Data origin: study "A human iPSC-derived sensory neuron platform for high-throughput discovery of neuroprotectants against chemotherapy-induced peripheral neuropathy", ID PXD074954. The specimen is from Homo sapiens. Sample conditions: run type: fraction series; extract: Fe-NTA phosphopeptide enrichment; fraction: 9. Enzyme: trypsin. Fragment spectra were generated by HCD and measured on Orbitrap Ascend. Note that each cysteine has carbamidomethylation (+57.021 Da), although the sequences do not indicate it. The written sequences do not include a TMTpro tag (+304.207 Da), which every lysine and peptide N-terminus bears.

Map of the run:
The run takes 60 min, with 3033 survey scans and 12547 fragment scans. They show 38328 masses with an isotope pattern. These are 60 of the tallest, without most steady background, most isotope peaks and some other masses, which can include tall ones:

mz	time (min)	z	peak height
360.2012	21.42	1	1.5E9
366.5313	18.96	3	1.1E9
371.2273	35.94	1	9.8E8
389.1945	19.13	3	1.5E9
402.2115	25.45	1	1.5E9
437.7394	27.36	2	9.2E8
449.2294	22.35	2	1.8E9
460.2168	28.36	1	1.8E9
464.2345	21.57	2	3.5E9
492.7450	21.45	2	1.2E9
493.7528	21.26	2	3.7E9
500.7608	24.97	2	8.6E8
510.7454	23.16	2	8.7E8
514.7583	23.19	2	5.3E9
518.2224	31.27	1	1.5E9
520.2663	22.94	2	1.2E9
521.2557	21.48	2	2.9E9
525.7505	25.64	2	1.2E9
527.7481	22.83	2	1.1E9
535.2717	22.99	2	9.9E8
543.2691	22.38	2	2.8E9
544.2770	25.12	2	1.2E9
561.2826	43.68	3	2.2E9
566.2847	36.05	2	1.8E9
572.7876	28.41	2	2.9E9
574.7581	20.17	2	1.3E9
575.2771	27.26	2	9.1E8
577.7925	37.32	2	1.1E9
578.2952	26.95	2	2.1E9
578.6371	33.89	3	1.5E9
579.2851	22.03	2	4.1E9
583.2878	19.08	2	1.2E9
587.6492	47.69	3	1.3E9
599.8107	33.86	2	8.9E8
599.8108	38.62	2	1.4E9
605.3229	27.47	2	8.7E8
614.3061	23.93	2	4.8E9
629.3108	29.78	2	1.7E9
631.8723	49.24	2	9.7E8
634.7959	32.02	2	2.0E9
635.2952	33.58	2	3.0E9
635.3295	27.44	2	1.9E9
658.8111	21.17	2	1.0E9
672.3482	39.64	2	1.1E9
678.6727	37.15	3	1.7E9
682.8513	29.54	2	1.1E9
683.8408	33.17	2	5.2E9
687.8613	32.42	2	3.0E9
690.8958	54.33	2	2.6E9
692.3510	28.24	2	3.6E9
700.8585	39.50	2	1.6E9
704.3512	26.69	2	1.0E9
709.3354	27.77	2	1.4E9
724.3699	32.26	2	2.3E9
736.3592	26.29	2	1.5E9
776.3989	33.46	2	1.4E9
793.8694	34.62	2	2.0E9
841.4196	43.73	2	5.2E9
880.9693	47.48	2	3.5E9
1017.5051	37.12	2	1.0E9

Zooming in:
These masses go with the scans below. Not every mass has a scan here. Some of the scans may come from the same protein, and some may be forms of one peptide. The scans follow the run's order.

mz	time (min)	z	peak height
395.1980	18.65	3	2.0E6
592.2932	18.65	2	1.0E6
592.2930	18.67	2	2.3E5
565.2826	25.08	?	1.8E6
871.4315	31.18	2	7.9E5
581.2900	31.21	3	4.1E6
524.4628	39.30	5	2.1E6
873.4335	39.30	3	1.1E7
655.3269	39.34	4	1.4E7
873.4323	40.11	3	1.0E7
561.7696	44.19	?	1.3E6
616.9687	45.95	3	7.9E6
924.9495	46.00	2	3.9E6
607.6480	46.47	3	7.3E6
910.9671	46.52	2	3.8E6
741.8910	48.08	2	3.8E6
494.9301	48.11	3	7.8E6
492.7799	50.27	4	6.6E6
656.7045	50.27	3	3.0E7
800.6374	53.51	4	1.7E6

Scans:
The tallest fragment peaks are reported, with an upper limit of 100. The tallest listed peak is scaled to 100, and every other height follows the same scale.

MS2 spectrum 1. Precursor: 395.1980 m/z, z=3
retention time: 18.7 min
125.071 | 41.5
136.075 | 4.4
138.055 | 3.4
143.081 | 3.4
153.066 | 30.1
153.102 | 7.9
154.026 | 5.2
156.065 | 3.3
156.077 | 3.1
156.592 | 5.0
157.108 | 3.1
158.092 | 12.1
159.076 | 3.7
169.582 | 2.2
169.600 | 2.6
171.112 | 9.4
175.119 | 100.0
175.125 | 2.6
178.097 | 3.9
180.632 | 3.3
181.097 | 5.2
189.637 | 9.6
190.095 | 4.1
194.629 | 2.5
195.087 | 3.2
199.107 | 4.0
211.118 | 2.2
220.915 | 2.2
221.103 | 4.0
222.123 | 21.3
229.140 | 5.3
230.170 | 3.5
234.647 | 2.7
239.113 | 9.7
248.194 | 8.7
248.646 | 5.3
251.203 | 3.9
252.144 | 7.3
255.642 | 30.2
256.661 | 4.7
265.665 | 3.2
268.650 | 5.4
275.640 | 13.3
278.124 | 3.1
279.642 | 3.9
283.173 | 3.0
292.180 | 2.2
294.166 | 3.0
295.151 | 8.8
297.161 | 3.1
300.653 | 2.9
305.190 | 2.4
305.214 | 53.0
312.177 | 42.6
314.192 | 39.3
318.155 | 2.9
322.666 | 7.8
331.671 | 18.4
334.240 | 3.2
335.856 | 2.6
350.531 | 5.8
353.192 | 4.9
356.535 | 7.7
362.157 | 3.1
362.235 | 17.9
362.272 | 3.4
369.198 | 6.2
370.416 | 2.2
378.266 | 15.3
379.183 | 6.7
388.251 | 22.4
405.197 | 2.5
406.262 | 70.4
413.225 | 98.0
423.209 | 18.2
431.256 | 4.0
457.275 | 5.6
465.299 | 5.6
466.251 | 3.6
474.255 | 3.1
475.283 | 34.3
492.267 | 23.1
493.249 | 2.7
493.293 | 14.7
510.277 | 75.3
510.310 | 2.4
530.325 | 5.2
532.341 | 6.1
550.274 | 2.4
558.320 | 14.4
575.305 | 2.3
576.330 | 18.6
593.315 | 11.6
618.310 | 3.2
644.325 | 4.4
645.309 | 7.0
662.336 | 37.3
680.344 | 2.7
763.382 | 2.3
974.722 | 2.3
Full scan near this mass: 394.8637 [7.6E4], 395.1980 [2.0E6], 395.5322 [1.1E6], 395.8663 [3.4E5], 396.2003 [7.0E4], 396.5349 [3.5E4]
Fragment assignments: 175.119 (y_1); 312.177 (y_2); 156.592 (y_2^2); 413.225 (y_3); 510.277 (y_4); 255.642 (y_4^2); 406.262 (b_1); 493.293 (b_2); 157.108 (y_1-H2O); 158.092 (y_1-NH3); 294.166 (y_2-H2O); 295.151 (y_2-NH3); 492.267 (y_4-H2O); 493.249 (y_4-NH3); 593.315 (y_5-H3PO4); 297.161 (y_5-H3PO4^2); 680.344 (y_6-H3PO4); 475.283 (b_2-H2O); 576.330 (b_3-H3PO4); 378.266 (a_1); 465.299 (a_2); 171.112 (internal PT-CO); 181.097 (internal PT-H2O); 199.107 (internal PT); 211.118 (internal TH-CO); 221.103 (internal TH-H2O); 239.113 (internal TH); 305.214 (whole tag)
Suggested sequence: TST[Phospho]PTHR
How sure: 99%
Source protein: Oxysterol-binding protein-related protein 6 (OSBPL6, Q9BZF3)

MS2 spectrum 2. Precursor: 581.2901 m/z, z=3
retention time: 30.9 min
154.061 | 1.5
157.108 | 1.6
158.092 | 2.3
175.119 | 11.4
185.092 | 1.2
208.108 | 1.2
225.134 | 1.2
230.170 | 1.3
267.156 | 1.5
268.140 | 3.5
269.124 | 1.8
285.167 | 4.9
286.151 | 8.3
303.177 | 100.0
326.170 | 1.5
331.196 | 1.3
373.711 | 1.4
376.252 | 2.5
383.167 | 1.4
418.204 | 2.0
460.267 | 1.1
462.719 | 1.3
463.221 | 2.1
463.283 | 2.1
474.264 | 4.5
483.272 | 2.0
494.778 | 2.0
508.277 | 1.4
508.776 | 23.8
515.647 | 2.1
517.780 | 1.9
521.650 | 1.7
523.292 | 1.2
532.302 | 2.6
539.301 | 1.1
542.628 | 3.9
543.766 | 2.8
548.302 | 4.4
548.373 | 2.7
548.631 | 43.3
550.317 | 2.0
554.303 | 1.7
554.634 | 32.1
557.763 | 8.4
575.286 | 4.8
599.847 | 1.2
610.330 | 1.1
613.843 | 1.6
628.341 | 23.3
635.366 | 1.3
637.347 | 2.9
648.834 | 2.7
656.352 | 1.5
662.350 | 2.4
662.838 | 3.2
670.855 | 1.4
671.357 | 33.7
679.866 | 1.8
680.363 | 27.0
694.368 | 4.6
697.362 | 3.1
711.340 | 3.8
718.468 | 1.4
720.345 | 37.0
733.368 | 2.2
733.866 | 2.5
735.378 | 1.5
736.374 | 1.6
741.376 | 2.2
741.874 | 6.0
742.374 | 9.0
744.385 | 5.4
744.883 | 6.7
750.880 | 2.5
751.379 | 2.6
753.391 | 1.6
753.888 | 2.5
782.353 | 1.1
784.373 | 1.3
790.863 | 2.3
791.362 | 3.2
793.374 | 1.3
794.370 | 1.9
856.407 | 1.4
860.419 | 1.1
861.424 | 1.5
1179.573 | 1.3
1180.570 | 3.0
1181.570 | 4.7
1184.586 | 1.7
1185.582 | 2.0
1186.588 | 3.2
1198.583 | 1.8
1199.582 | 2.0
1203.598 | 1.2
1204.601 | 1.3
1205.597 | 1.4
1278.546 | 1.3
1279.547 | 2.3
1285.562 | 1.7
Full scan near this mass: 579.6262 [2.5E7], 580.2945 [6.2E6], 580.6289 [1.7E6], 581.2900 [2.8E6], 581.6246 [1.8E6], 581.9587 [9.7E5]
Fragment assignments: 175.119 (y_1); 303.177 (y_2); 418.204 (y_3); 628.341 (y_5); 376.252 (b_1); 463.283 (b_2); 550.317 (b_3); 637.347 (b_4); 694.368 (b_5); 474.264 (b_7^2); 557.763 (b_8^2); 662.838 (b_10^2); 720.345 (b_11^2); 784.373 (b_12^2); 157.108 (y_1-H2O); 158.092 (y_1-NH3); 285.167 (y_2-H2O); 286.151 (y_2-NH3); 610.330 (y_5-H2O); 697.362 (y_6-H3PO4); 532.302 (b_3-H2O); 508.776 (b_8-H3PO4^2); 613.843 (b_10-H3PO4^2); 671.357 (b_11-H3PO4^2); 711.340 (b_11-H2O^2); 548.631 (prec-H3PO4^3); 575.286 (prec-H2O^3); 326.170 (internal PLD)
Suggested sequence: ASSSGPRS[Phospho]PLDQR
How sure: 99%
Source protein: Chromodomain-helicase-DNA-binding protein 1 (CHD1, O14646)

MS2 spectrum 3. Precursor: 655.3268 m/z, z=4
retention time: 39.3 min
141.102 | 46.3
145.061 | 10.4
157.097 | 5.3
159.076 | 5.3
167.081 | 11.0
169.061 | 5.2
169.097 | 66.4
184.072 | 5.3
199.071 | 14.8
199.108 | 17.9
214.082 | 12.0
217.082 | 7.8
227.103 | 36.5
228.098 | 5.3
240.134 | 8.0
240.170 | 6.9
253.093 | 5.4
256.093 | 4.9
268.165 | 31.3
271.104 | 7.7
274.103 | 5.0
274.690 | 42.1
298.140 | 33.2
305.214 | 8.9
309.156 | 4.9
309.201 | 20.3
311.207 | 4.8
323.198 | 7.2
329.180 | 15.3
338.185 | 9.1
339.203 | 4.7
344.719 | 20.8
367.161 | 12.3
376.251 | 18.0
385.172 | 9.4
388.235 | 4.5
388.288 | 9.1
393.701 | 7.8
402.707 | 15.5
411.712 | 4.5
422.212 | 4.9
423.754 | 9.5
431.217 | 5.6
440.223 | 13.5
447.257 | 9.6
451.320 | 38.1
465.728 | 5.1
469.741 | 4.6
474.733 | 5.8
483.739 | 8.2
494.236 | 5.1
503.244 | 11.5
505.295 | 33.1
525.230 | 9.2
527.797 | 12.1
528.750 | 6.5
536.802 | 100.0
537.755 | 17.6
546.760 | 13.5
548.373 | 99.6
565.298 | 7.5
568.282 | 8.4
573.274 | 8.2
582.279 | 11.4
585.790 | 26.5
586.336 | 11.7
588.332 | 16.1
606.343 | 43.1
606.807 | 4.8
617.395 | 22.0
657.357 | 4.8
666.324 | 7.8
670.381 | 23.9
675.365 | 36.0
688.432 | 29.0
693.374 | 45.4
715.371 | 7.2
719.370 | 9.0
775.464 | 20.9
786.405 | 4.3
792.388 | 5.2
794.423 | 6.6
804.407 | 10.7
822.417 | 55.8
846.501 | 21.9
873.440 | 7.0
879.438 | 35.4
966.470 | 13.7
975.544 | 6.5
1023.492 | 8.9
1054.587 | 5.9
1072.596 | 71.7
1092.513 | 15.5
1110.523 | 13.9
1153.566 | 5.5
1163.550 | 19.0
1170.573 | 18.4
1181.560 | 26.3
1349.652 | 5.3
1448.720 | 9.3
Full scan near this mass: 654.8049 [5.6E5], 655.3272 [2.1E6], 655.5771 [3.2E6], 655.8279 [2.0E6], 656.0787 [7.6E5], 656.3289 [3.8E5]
Fragment assignments: 451.320 (y_1); 548.373 (y_2); 274.690 (y_2^2); 715.371 (y_3); 786.405 (y_4); 873.440 (y_5); 1170.573 (y_8); 585.790 (y_8^2); 719.370 (y_11^2); 376.251 (b_1); 505.295 (b_2); 606.343 (b_3); 693.374 (b_4); 822.417 (b_5); 879.438 (b_6); 966.470 (b_7); 1023.492 (b_8); 1110.523 (b_9); 1181.560 (b_10); 1349.652 (b_12); 1448.720 (b_13); 617.395 (y_3-H3PO4); 309.201 (y_3-H3PO4^2); 688.432 (y_4-H3PO4); 344.719 (y_4-H3PO4^2); 775.464 (y_5-H3PO4); 388.235 (y_5-H3PO4^2); 846.501 (y_6-H3PO4); 423.754 (y_6-H3PO4^2); 975.544 (y_7-H3PO4); 528.750 (y_7-NH3^2); 1072.596 (y_8-H3PO4); 536.802 (y_8-H3PO4^2); 586.336 (y_9-H3PO4^2); 670.381 (y_11-H3PO4^2); 588.332 (b_3-H2O); 675.365 (b_4-H2O); 804.407 (b_5-H2O); 1092.513 (b_9-H2O); 1163.550 (b_10-H2O); 794.423 (a_5); 1153.566 (a_10); 141.102 (internal AP-CO); 145.061 (internal GS); 159.076 (internal SA); 169.097 (internal AP); 199.071 (internal SE-H2O); 199.108 (internal PE-CO); 217.082 (internal SE); 227.103 (internal PE); 240.134 (internal APA); 256.093 (internal SEG-H2O); 268.165 (internal PAV); 274.103 (internal SEG); 298.140 (internal PEA); 339.203 (internal APAV); 385.172 (internal PEAS); 565.298 (internal PAVPEA); 305.214 (whole tag)
Suggested sequence: AETSEGSGSAPAVPEASAS[Phospho]PK
How sure: 99%
Source protein: Methyl-CpG-binding protein 2 (MECP2, P51608)

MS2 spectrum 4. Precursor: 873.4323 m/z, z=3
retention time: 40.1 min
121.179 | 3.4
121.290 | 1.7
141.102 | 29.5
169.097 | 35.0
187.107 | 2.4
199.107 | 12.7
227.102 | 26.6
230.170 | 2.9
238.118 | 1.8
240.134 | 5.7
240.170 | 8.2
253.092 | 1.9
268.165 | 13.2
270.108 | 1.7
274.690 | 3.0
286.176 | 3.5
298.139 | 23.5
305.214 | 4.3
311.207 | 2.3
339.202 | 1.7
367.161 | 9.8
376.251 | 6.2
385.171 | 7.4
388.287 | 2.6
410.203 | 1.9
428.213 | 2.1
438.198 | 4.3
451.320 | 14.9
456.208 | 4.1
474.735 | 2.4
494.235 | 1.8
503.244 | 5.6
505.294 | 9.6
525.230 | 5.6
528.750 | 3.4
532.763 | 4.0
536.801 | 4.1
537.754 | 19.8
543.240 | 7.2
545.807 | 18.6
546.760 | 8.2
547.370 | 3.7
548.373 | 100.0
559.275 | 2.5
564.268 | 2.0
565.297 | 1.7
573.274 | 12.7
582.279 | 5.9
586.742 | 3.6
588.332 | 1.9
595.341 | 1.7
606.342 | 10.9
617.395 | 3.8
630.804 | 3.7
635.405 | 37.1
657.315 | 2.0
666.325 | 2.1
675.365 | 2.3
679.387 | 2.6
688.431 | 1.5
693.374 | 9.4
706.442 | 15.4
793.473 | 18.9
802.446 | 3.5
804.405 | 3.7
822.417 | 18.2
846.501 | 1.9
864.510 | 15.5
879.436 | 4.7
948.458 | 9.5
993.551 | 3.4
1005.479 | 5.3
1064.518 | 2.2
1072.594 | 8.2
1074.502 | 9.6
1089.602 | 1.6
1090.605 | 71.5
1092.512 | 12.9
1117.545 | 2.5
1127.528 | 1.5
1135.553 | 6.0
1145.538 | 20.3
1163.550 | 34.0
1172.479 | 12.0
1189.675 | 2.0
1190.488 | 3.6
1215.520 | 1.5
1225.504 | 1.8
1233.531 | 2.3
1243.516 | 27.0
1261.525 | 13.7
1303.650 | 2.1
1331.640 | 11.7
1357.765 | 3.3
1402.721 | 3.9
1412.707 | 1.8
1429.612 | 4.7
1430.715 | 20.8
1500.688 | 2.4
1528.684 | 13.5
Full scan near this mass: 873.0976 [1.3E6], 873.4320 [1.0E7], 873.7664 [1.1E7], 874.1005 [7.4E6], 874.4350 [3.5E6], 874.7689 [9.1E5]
Same neutral mass as scan 3, at another charge. A modification may sit on another residue here, which would move the fragments between the two sites. Recurring here: scan 3's b_2, b_3, b_4, b_5, b_6, y_1, y_2 and y_2^2.
Fragment assignments: 451.320 (y_1); 548.373 (y_2); 274.690 (y_2^2); 635.405 (y_3); 706.442 (y_4); 793.473 (y_5); 864.510 (y_6); 993.551 (y_7); 1090.605 (y_8); 545.807 (y_8^2); 1189.675 (y_9); 595.341 (y_9^2); 1357.765 (y_11); 679.387 (y_11^2); 376.251 (b_1); 505.294 (b_2); 606.342 (b_3); 693.374 (b_4); 822.417 (b_5); 879.436 (b_6); 1190.488 (b_9); 1261.525 (b_10); 1429.612 (b_12); 1528.684 (b_13); 617.395 (y_3-H2O); 688.431 (y_4-H2O); 846.501 (y_6-H2O); 1072.594 (y_8-H2O); 536.801 (y_8-H2O^2); 588.332 (b_3-H2O); 675.365 (b_4-H2O); 804.405 (b_5-H2O); 948.458 (b_7-H3PO4); 1005.479 (b_8-H3PO4); 1092.512 (b_9-H3PO4); 1172.479 (b_9-H2O); 1163.550 (b_10-H3PO4); 1243.516 (b_10-H2O); 1331.640 (b_12-H3PO4); 1430.715 (b_13-H3PO4); 1233.531 (a_10); 1500.688 (a_13); 141.102 (internal AP-CO); 169.097 (internal AP); 199.107 (internal PE-CO); 227.102 (internal PE); 240.134 (internal APA); 268.165 (internal PAV); 298.139 (internal PEA); 339.202 (internal APAV); 385.171 (internal PEAS); 456.208 (internal PEASA); 543.240 (internal PEASAS); 565.297 (internal PAVPEA); 305.214 (whole tag)
Suggested sequence: AETSEGS[Phospho]GSAPAVPEASASPK
How sure: 99%
Source protein: Methyl-CpG-binding protein 2 (MECP2, P51608)

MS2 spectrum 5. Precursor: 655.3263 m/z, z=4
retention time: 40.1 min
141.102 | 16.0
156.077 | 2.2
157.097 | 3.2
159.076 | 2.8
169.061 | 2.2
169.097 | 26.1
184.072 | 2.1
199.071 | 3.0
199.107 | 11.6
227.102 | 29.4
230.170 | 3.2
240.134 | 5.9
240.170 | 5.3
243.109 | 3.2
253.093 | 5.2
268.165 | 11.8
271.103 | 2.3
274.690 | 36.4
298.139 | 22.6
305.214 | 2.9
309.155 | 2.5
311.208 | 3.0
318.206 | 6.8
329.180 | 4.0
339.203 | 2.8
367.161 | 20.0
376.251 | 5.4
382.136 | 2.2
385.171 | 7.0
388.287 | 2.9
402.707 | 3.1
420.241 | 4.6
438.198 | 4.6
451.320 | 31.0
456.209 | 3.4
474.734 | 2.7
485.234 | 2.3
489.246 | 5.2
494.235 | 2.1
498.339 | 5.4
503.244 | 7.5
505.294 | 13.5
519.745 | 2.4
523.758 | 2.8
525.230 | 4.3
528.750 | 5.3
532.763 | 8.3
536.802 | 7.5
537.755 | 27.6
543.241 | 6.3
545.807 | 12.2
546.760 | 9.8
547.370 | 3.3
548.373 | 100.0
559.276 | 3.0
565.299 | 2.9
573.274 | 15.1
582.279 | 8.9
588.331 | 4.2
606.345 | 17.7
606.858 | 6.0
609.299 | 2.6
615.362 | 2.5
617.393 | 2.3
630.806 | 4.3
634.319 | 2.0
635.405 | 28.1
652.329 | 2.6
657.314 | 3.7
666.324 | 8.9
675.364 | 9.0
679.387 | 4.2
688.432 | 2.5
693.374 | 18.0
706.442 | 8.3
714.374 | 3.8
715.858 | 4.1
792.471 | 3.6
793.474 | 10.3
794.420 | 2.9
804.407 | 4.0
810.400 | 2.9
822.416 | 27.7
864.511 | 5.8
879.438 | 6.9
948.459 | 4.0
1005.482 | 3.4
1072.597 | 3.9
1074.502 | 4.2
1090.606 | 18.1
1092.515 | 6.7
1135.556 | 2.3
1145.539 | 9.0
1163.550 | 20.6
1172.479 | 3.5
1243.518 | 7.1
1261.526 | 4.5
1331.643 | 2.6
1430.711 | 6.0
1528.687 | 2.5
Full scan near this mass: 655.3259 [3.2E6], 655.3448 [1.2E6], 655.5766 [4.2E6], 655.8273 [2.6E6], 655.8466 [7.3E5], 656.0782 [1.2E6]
The same neutral mass as scan 4, at another charge and at about the same time. Recurring here: scan 4's y_2^2, y_3, y_4, y_5, y_6, y_8, y_8^2 and y_11^2.
Fragment assignments: 451.320 (y_1); 548.373 (y_2); 274.690 (y_2^2); 635.405 (y_3); 318.206 (y_3^2); 706.442 (y_4); 793.474 (y_5); 864.511 (y_6); 1090.606 (y_8); 545.807 (y_8^2); 679.387 (y_11^2); 376.251 (b_1); 505.294 (b_2); 606.345 (b_3); 693.374 (b_4); 822.416 (b_5); 879.438 (b_6); 1261.526 (b_10); 1528.687 (b_13); 617.393 (y_3-H2O); 688.432 (y_4-H2O); 1072.597 (y_8-H2O); 536.802 (y_8-H2O^2); 588.331 (b_3-H2O); 675.364 (b_4-H2O); 804.407 (b_5-H2O); 948.459 (b_7-H3PO4); 1005.482 (b_8-H3PO4); 1092.515 (b_9-H3PO4); 1172.479 (b_9-H2O); 1163.550 (b_10-H3PO4); 1243.518 (b_10-H2O); 1331.643 (b_12-H3PO4); 1430.711 (b_13-H3PO4); 794.420 (a_5); 141.102 (internal AP-CO); 159.076 (internal SA); 169.097 (internal AP); 199.107 (internal PE-CO); 227.102 (internal PE); 240.134 (internal APA); 268.165 (internal PAV); 298.139 (internal PEA); 339.203 (internal APAV); 385.171 (internal PEAS); 456.209 (internal PEASA); 543.241 (internal PEASAS); 565.299 (internal PAVPEA); 305.214 (whole tag)
Suggested sequence: AETSEGS[Phospho]GSAPAVPEASASPK
How sure: 99%
Source protein: Methyl-CpG-binding protein 2 (MECP2, P51608)

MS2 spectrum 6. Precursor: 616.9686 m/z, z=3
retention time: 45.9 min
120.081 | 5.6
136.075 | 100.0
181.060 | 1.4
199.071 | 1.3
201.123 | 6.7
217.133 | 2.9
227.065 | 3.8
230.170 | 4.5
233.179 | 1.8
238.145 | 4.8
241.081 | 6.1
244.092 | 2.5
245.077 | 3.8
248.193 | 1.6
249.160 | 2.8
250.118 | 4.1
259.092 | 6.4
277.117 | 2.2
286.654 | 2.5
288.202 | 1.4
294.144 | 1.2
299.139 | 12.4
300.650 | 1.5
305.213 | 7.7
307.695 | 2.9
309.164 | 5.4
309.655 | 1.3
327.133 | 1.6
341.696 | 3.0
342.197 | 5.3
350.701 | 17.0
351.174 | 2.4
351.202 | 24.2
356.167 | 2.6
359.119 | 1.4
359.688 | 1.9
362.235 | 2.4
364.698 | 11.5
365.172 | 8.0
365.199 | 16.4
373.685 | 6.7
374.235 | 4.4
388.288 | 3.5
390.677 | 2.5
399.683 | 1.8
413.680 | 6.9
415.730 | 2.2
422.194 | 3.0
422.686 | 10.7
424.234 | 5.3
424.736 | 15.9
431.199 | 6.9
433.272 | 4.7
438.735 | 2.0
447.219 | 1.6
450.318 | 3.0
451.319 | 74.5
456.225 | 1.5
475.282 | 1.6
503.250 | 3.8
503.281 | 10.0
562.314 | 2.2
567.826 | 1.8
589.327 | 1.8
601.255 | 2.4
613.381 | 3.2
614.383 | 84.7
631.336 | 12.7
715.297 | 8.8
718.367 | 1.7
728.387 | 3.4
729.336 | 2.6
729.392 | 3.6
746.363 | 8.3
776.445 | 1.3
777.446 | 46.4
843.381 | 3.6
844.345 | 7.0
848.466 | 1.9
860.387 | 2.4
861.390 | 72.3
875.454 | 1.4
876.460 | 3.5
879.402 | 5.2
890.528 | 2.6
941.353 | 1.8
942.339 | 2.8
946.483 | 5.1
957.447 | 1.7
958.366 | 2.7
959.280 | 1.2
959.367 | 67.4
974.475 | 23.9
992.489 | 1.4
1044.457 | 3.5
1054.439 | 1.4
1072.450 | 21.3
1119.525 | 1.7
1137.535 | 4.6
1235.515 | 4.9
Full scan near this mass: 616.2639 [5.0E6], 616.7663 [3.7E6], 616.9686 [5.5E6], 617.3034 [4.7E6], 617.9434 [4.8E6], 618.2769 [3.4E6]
Fragment assignments: 451.319 (y_1); 614.383 (y_2); 307.695 (y_2^2); 777.446 (y_3); 890.528 (y_4); 503.281 (y_5^2); 601.255 (b_2); 715.297 (b_3); 844.345 (b_4); 959.367 (b_5); 1072.450 (b_6); 1235.515 (b_7); 746.363 (b_4-H3PO4); 861.390 (b_5-H3PO4); 941.353 (b_5-H2O); 942.339 (b_5-NH3); 974.475 (b_6-H3PO4); 1054.439 (b_6-H2O); 1137.535 (b_7-H3PO4); 1044.457 (a_6); 227.065 (internal ED-H2O); 244.092 (internal EN); 245.077 (internal ED); 299.139 (internal YY-CO); 327.133 (internal YY); 359.119 (internal NED); 136.075 (Imm-Y); 305.213 (whole tag)
Suggested sequence: S[Phospho]ENEDIYYK
How sure: 99%
Source protein: Adhesion G protein-coupled receptor L2 (ADGRL2, O95490)

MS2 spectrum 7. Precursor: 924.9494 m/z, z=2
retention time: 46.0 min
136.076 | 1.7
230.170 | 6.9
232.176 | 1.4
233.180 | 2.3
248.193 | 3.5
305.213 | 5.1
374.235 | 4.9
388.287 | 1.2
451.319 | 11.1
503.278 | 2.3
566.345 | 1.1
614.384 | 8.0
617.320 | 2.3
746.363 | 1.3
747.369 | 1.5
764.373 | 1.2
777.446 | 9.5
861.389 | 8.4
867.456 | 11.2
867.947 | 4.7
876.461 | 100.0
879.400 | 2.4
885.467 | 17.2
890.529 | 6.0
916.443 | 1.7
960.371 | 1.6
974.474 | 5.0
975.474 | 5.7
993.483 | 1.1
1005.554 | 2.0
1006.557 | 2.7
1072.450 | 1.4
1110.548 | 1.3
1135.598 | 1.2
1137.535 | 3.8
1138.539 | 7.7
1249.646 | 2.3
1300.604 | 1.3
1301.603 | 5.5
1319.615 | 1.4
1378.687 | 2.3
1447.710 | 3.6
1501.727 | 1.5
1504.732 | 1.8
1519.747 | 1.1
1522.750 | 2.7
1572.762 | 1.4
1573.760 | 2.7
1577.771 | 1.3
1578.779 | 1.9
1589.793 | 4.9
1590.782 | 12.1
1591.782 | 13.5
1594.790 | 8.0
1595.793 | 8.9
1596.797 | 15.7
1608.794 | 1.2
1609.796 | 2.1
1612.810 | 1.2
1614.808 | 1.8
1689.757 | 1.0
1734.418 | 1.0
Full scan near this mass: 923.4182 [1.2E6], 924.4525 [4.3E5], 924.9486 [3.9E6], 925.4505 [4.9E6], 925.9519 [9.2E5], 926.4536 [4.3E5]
The same neutral mass as scan 6, at another charge and at about the same time. The peaks in common include that scan's b_6, y_1, y_2, y_3, y_4 and y_5^2.
Fragment assignments: 451.319 (y_1); 614.384 (y_2); 777.446 (y_3); 890.529 (y_4); 1005.554 (y_5); 503.278 (y_5^2); 1072.450 (b_6); 617.320 (b_3-H3PO4); 746.363 (b_4-H3PO4); 861.389 (b_5-H3PO4); 974.474 (b_6-H3PO4); 1137.535 (b_7-H3PO4); 1300.604 (b_8-H3PO4); 916.443 (prec-NH3^2); 136.076 (Imm-Y); 305.213 (whole tag); 975.474 (b_6-H3PO4 M+1)
Suggested sequence: S[Phospho]ENEDIYYK
How sure: 99%
Source protein: Adhesion G protein-coupled receptor L2 (ADGRL2, O95490)

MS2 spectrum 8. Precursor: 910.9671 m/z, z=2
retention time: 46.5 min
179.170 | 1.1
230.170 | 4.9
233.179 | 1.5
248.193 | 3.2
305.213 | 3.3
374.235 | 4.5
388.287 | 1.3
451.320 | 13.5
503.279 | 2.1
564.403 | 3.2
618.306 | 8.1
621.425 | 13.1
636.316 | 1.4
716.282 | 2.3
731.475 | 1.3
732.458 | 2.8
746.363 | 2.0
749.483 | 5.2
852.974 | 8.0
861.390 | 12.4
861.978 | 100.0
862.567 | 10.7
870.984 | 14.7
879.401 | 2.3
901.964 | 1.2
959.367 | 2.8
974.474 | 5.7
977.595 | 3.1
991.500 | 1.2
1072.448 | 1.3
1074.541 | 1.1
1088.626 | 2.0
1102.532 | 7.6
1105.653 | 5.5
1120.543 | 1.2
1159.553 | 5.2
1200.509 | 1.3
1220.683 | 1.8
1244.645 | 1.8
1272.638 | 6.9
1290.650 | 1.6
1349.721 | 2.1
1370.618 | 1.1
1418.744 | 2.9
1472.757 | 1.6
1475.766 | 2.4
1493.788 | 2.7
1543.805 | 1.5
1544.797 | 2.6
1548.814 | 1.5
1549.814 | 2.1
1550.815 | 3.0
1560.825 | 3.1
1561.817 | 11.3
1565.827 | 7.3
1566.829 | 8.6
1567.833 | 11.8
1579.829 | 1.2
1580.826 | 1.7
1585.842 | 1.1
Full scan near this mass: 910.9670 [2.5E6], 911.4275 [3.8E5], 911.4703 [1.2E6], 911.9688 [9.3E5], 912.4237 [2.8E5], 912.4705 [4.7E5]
Fragment assignments: 451.320 (y_1); 564.403 (y_2); 621.425 (y_3); 749.483 (y_4); 862.567 (y_5); 977.595 (y_6); 1105.653 (y_7); 1220.683 (y_8); 1349.721 (y_9); 716.282 (b_3); 959.367 (b_5); 1072.448 (b_6); 1200.509 (b_7); 1370.618 (b_9); 731.475 (y_4-H2O); 732.458 (y_4-NH3); 1088.626 (y_7-NH3); 503.279 (b_2-H3PO4); 618.306 (b_3-H3PO4); 746.363 (b_4-H3PO4); 861.390 (b_5-H3PO4); 974.474 (b_6-H3PO4); 1102.532 (b_7-H3PO4); 1159.553 (b_8-H3PO4); 1272.638 (b_9-H3PO4); 861.978 (prec-H3PO4^2); 901.964 (prec-H2O^2); 305.213 (whole tag)
Suggested sequence: S[Phospho]EDQDLQGLK
How sure: 99%
Source protein: Methyl-CpG-binding protein 2 (MECP2, P51608)

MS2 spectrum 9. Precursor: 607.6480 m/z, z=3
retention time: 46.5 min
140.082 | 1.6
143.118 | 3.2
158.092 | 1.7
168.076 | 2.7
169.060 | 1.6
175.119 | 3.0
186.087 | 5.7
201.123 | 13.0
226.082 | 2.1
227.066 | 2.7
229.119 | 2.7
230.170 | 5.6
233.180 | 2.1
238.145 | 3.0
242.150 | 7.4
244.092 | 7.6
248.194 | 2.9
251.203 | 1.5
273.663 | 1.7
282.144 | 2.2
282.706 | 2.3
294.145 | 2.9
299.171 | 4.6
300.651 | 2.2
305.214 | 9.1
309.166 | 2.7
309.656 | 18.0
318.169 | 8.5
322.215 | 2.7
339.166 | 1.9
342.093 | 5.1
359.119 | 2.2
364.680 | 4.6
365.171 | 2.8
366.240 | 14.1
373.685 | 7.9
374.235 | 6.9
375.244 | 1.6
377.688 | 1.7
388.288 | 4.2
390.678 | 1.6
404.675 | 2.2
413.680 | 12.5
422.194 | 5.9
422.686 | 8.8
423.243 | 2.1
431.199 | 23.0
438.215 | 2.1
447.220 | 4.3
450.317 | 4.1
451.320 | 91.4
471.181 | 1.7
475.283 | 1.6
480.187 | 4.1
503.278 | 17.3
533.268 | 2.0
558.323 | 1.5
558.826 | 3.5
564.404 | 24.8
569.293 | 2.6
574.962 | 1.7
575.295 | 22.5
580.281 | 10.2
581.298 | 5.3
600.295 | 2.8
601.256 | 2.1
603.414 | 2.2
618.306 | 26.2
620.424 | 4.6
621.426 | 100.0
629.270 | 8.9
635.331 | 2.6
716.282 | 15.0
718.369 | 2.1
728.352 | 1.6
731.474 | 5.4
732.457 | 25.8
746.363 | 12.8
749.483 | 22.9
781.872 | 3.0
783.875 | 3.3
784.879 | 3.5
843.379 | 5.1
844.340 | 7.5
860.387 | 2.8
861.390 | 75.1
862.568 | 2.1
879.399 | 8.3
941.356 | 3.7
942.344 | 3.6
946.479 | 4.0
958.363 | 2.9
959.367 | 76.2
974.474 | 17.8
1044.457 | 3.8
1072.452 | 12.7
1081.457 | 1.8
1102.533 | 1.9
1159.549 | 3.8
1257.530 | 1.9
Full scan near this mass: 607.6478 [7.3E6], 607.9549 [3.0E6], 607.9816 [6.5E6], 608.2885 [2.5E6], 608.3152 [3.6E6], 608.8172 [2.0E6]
Same neutral mass as scan 8, in a different charge state and at about the same time. The peaks in common include scan 8's b_3, b_5, b_6, y_1, y_2, y_3, y_4 and y_5.
Fragment assignments: 451.320 (y_1); 564.404 (y_2); 282.706 (y_2^2); 621.426 (y_3); 749.483 (y_4); 375.244 (y_4^2); 862.568 (y_5); 601.256 (b_2); 716.282 (b_3); 844.340 (b_4); 959.367 (b_5); 1072.452 (b_6); 1257.530 (b_8); 603.414 (y_3-H2O); 731.474 (y_4-H2O); 732.457 (y_4-NH3); 503.278 (b_2-H3PO4); 618.306 (b_3-H3PO4); 746.363 (b_4-H3PO4); 861.390 (b_5-H3PO4); 941.356 (b_5-H2O); 942.344 (b_5-NH3); 974.474 (b_6-H3PO4); 1102.533 (b_7-H3PO4); 1159.549 (b_8-H3PO4); 1044.457 (a_6); 158.092 (internal QG-CO); 186.087 (internal QG); 201.123 (internal DL-CO); 229.119 (internal DL); 242.150 (internal LQ); 244.092 (internal DQ); 299.171 (internal LQG); 359.119 (internal DQD); 305.214 (whole tag)
Suggested sequence: S[Phospho]EDQDLQGLK
How sure: 99%
Source protein: Methyl-CpG-binding protein 2 (MECP2, P51608)

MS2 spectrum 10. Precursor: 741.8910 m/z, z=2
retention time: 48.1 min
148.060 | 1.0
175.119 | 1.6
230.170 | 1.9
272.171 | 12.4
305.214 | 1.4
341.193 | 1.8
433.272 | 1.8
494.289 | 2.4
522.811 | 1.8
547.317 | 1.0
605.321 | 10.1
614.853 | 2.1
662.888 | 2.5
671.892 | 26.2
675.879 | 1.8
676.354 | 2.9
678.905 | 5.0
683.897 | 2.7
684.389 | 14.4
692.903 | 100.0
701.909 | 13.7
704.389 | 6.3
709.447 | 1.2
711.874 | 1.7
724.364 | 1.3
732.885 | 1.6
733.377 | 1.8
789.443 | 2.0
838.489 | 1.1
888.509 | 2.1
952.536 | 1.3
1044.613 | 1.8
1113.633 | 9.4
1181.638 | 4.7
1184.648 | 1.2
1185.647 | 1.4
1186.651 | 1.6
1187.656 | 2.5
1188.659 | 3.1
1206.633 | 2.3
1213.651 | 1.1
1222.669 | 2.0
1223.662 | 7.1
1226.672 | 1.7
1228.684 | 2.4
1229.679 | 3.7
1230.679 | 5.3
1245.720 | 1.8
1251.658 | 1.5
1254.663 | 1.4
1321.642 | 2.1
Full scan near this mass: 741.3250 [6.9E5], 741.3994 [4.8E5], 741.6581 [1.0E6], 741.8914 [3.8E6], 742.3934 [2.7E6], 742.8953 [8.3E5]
Fragment assignments: 175.119 (y_1); 272.171 (y_2); 433.272 (b_1); 547.317 (b_2); 676.354 (b_3); 789.443 (b_4); 888.509 (b_5); 1044.613 (b_6); 522.811 (b_6^2); 341.193 (y_3-H3PO4); 709.447 (y_6-H3PO4); 838.489 (y_7-H3PO4); 952.536 (y_8-H3PO4); 1113.633 (b_7-H3PO4); 692.903 (prec-H3PO4^2); 732.885 (prec-H2O^2); 733.377 (prec-NH3^2); 305.214 (whole tag)
Suggested sequence: QNEIVRS[Phospho]PR
How sure: 99%
Source protein: Oxysterol-binding protein-related protein 6 (OSBPL6, Q9BZF3)

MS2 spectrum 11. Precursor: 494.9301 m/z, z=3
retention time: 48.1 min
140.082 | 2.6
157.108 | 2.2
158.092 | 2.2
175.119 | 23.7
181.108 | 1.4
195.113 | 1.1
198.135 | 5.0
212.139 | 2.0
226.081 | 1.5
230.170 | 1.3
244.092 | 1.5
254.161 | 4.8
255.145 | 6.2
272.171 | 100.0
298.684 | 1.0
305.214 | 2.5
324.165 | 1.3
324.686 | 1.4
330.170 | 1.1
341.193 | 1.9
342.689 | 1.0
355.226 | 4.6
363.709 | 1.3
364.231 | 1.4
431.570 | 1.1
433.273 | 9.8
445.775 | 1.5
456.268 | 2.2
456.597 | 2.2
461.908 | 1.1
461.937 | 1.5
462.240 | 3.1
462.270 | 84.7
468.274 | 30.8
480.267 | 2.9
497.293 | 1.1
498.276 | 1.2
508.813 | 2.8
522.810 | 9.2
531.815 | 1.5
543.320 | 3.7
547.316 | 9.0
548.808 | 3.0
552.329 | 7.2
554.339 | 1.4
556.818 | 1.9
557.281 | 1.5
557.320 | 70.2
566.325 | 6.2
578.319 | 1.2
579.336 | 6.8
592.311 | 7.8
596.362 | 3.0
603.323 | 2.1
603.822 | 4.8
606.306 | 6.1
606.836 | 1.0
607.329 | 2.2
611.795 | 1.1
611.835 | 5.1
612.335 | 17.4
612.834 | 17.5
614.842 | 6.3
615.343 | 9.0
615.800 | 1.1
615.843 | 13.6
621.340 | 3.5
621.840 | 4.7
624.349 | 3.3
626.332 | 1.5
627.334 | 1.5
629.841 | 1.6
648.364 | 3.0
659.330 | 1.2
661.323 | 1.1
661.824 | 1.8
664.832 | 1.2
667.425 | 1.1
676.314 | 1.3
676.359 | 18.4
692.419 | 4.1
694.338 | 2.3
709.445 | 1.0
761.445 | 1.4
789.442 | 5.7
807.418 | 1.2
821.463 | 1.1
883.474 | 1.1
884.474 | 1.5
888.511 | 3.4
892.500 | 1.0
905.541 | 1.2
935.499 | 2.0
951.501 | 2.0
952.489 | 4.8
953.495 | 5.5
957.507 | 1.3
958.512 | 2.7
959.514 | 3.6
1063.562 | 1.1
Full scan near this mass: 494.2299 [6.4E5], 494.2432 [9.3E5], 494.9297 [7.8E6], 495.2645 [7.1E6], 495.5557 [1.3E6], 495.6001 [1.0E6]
The same neutral mass as scan 10, at another charge and at about the same time. The peaks in common include that scan's b_1, b_2, b_3, b_4, b_5, b_6^2, y_1 and y_2.
Fragment assignments: 175.119 (y_1); 272.171 (y_2); 694.338 (y_5); 807.418 (y_6); 433.273 (b_1); 547.316 (b_2); 676.359 (b_3); 789.442 (b_4); 888.511 (b_5); 522.810 (b_6^2); 606.306 (b_7^2); 157.108 (y_1-H2O); 158.092 (y_1-NH3); 254.161 (y_2-H2O); 255.145 (y_2-NH3); 341.193 (y_3-H3PO4); 497.293 (y_4-H3PO4); 596.362 (y_5-H3PO4); 298.684 (y_5-H3PO4^2); 709.445 (y_6-H3PO4); 355.226 (y_6-H3PO4^2); 659.330 (b_3-NH3); 557.320 (b_7-H3PO4^2); 648.364 (a_3); 761.445 (a_4); 462.270 (prec-H3PO4^3); 226.081 (internal NE-H2O); 244.092 (internal NE); 305.214 (whole tag)
Suggested sequence: QNEIVRS[Phospho]PR
How sure: 99%
Source protein: Oxysterol-binding protein-related protein 6 (OSBPL6, Q9BZF3)

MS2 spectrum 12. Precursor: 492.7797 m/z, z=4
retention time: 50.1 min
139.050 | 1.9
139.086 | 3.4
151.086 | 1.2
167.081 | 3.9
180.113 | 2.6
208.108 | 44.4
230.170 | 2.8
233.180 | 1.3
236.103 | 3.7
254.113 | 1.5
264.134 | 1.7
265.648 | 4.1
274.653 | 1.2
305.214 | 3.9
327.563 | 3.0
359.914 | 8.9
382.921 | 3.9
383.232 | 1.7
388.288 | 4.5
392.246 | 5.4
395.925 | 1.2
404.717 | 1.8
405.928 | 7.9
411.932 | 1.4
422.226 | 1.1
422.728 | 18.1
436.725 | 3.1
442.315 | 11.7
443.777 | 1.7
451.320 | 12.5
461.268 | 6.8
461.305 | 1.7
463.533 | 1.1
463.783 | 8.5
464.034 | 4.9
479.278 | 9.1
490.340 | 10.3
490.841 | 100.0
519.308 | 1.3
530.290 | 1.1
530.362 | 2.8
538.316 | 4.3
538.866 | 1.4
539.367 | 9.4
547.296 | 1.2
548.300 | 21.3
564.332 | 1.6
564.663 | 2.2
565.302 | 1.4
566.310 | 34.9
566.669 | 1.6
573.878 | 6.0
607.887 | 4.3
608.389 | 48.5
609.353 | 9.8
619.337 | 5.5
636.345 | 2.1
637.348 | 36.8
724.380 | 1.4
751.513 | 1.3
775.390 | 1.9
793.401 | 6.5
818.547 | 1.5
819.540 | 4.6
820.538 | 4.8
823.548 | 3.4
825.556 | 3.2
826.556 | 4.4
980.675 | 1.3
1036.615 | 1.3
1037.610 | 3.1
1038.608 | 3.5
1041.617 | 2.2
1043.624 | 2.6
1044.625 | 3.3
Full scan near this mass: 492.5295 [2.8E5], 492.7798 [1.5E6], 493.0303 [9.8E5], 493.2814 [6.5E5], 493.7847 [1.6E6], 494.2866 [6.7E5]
Fragment assignments: 451.320 (y_1); 442.315 (y_2^2); 980.675 (y_3); 490.841 (y_3^2); 327.563 (y_3^3); 539.367 (y_4^2); 359.914 (y_4^3); 392.246 (b_1); 479.278 (b_2); 566.310 (b_3); 637.348 (b_4); 724.380 (b_5); 573.878 (y_5-H3PO4^2); 461.268 (b_2-H2O); 548.300 (b_3-H2O); 619.337 (b_4-H2O); 793.401 (b_6-H3PO4); 538.316 (a_3); 609.353 (a_4); 530.362 (internal PK); 305.214 (whole tag)
Suggested sequence: SSSASS[Phospho]PPKK
How sure: 99%
Source protein: Methyl-CpG-binding protein 2 (MECP2, P51608)

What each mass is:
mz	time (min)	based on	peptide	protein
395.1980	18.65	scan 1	TST[Phospho]PTHR	OSBPL6
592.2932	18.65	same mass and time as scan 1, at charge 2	TST[Phospho]PTHR	OSBPL6
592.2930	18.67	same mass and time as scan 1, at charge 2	TST[Phospho]PTHR	OSBPL6
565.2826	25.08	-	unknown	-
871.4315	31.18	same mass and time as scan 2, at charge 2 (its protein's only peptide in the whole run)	ASSSGPRS[Phospho]PLDQR	CHD1 (rests on one peptide)
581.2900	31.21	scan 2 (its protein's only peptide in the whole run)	ASSSGPRS[Phospho]PLDQR	CHD1 (rests on one peptide)
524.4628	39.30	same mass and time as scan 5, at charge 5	AETSEGS[Phospho]GSAPAVPEASASPK	MECP2
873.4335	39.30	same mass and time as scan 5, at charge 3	AETSEGS[Phospho]GSAPAVPEASASPK	MECP2
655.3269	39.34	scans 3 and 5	AETSEGSGSAPAVPEASAS[Phospho]PK	MECP2
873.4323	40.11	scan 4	AETSEGS[Phospho]GSAPAVPEASASPK	MECP2
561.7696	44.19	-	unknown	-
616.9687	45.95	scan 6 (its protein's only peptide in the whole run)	S[Phospho]ENEDIYYK	ADGRL2 (rests on one peptide)
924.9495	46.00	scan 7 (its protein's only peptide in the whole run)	S[Phospho]ENEDIYYK	ADGRL2 (rests on one peptide)
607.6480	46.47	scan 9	S[Phospho]EDQDLQGLK	MECP2
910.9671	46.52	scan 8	S[Phospho]EDQDLQGLK	MECP2
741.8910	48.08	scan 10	QNEIVRS[Phospho]PR	OSBPL6
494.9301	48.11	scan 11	QNEIVRS[Phospho]PR	OSBPL6
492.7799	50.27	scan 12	SSSASS[Phospho]PPKK	MECP2
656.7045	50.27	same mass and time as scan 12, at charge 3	SSSASS[Phospho]PPKK	MECP2
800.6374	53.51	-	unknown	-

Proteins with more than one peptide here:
- Scans 1, 10 and 11: 2 peptides of Oxysterol-binding protein-related protein 6 (OSBPL6, Q9BZF3). These scans cover residues 14-20 and 184-192 of its 934 residues.
- Scans 3, 4, 5, 8, 9 and 12: 3 peptides of Methyl-CpG-binding protein 2 (MECP2, P51608). These scans cover residues 13-22, 62-82 and 355-364 of its 486 residues.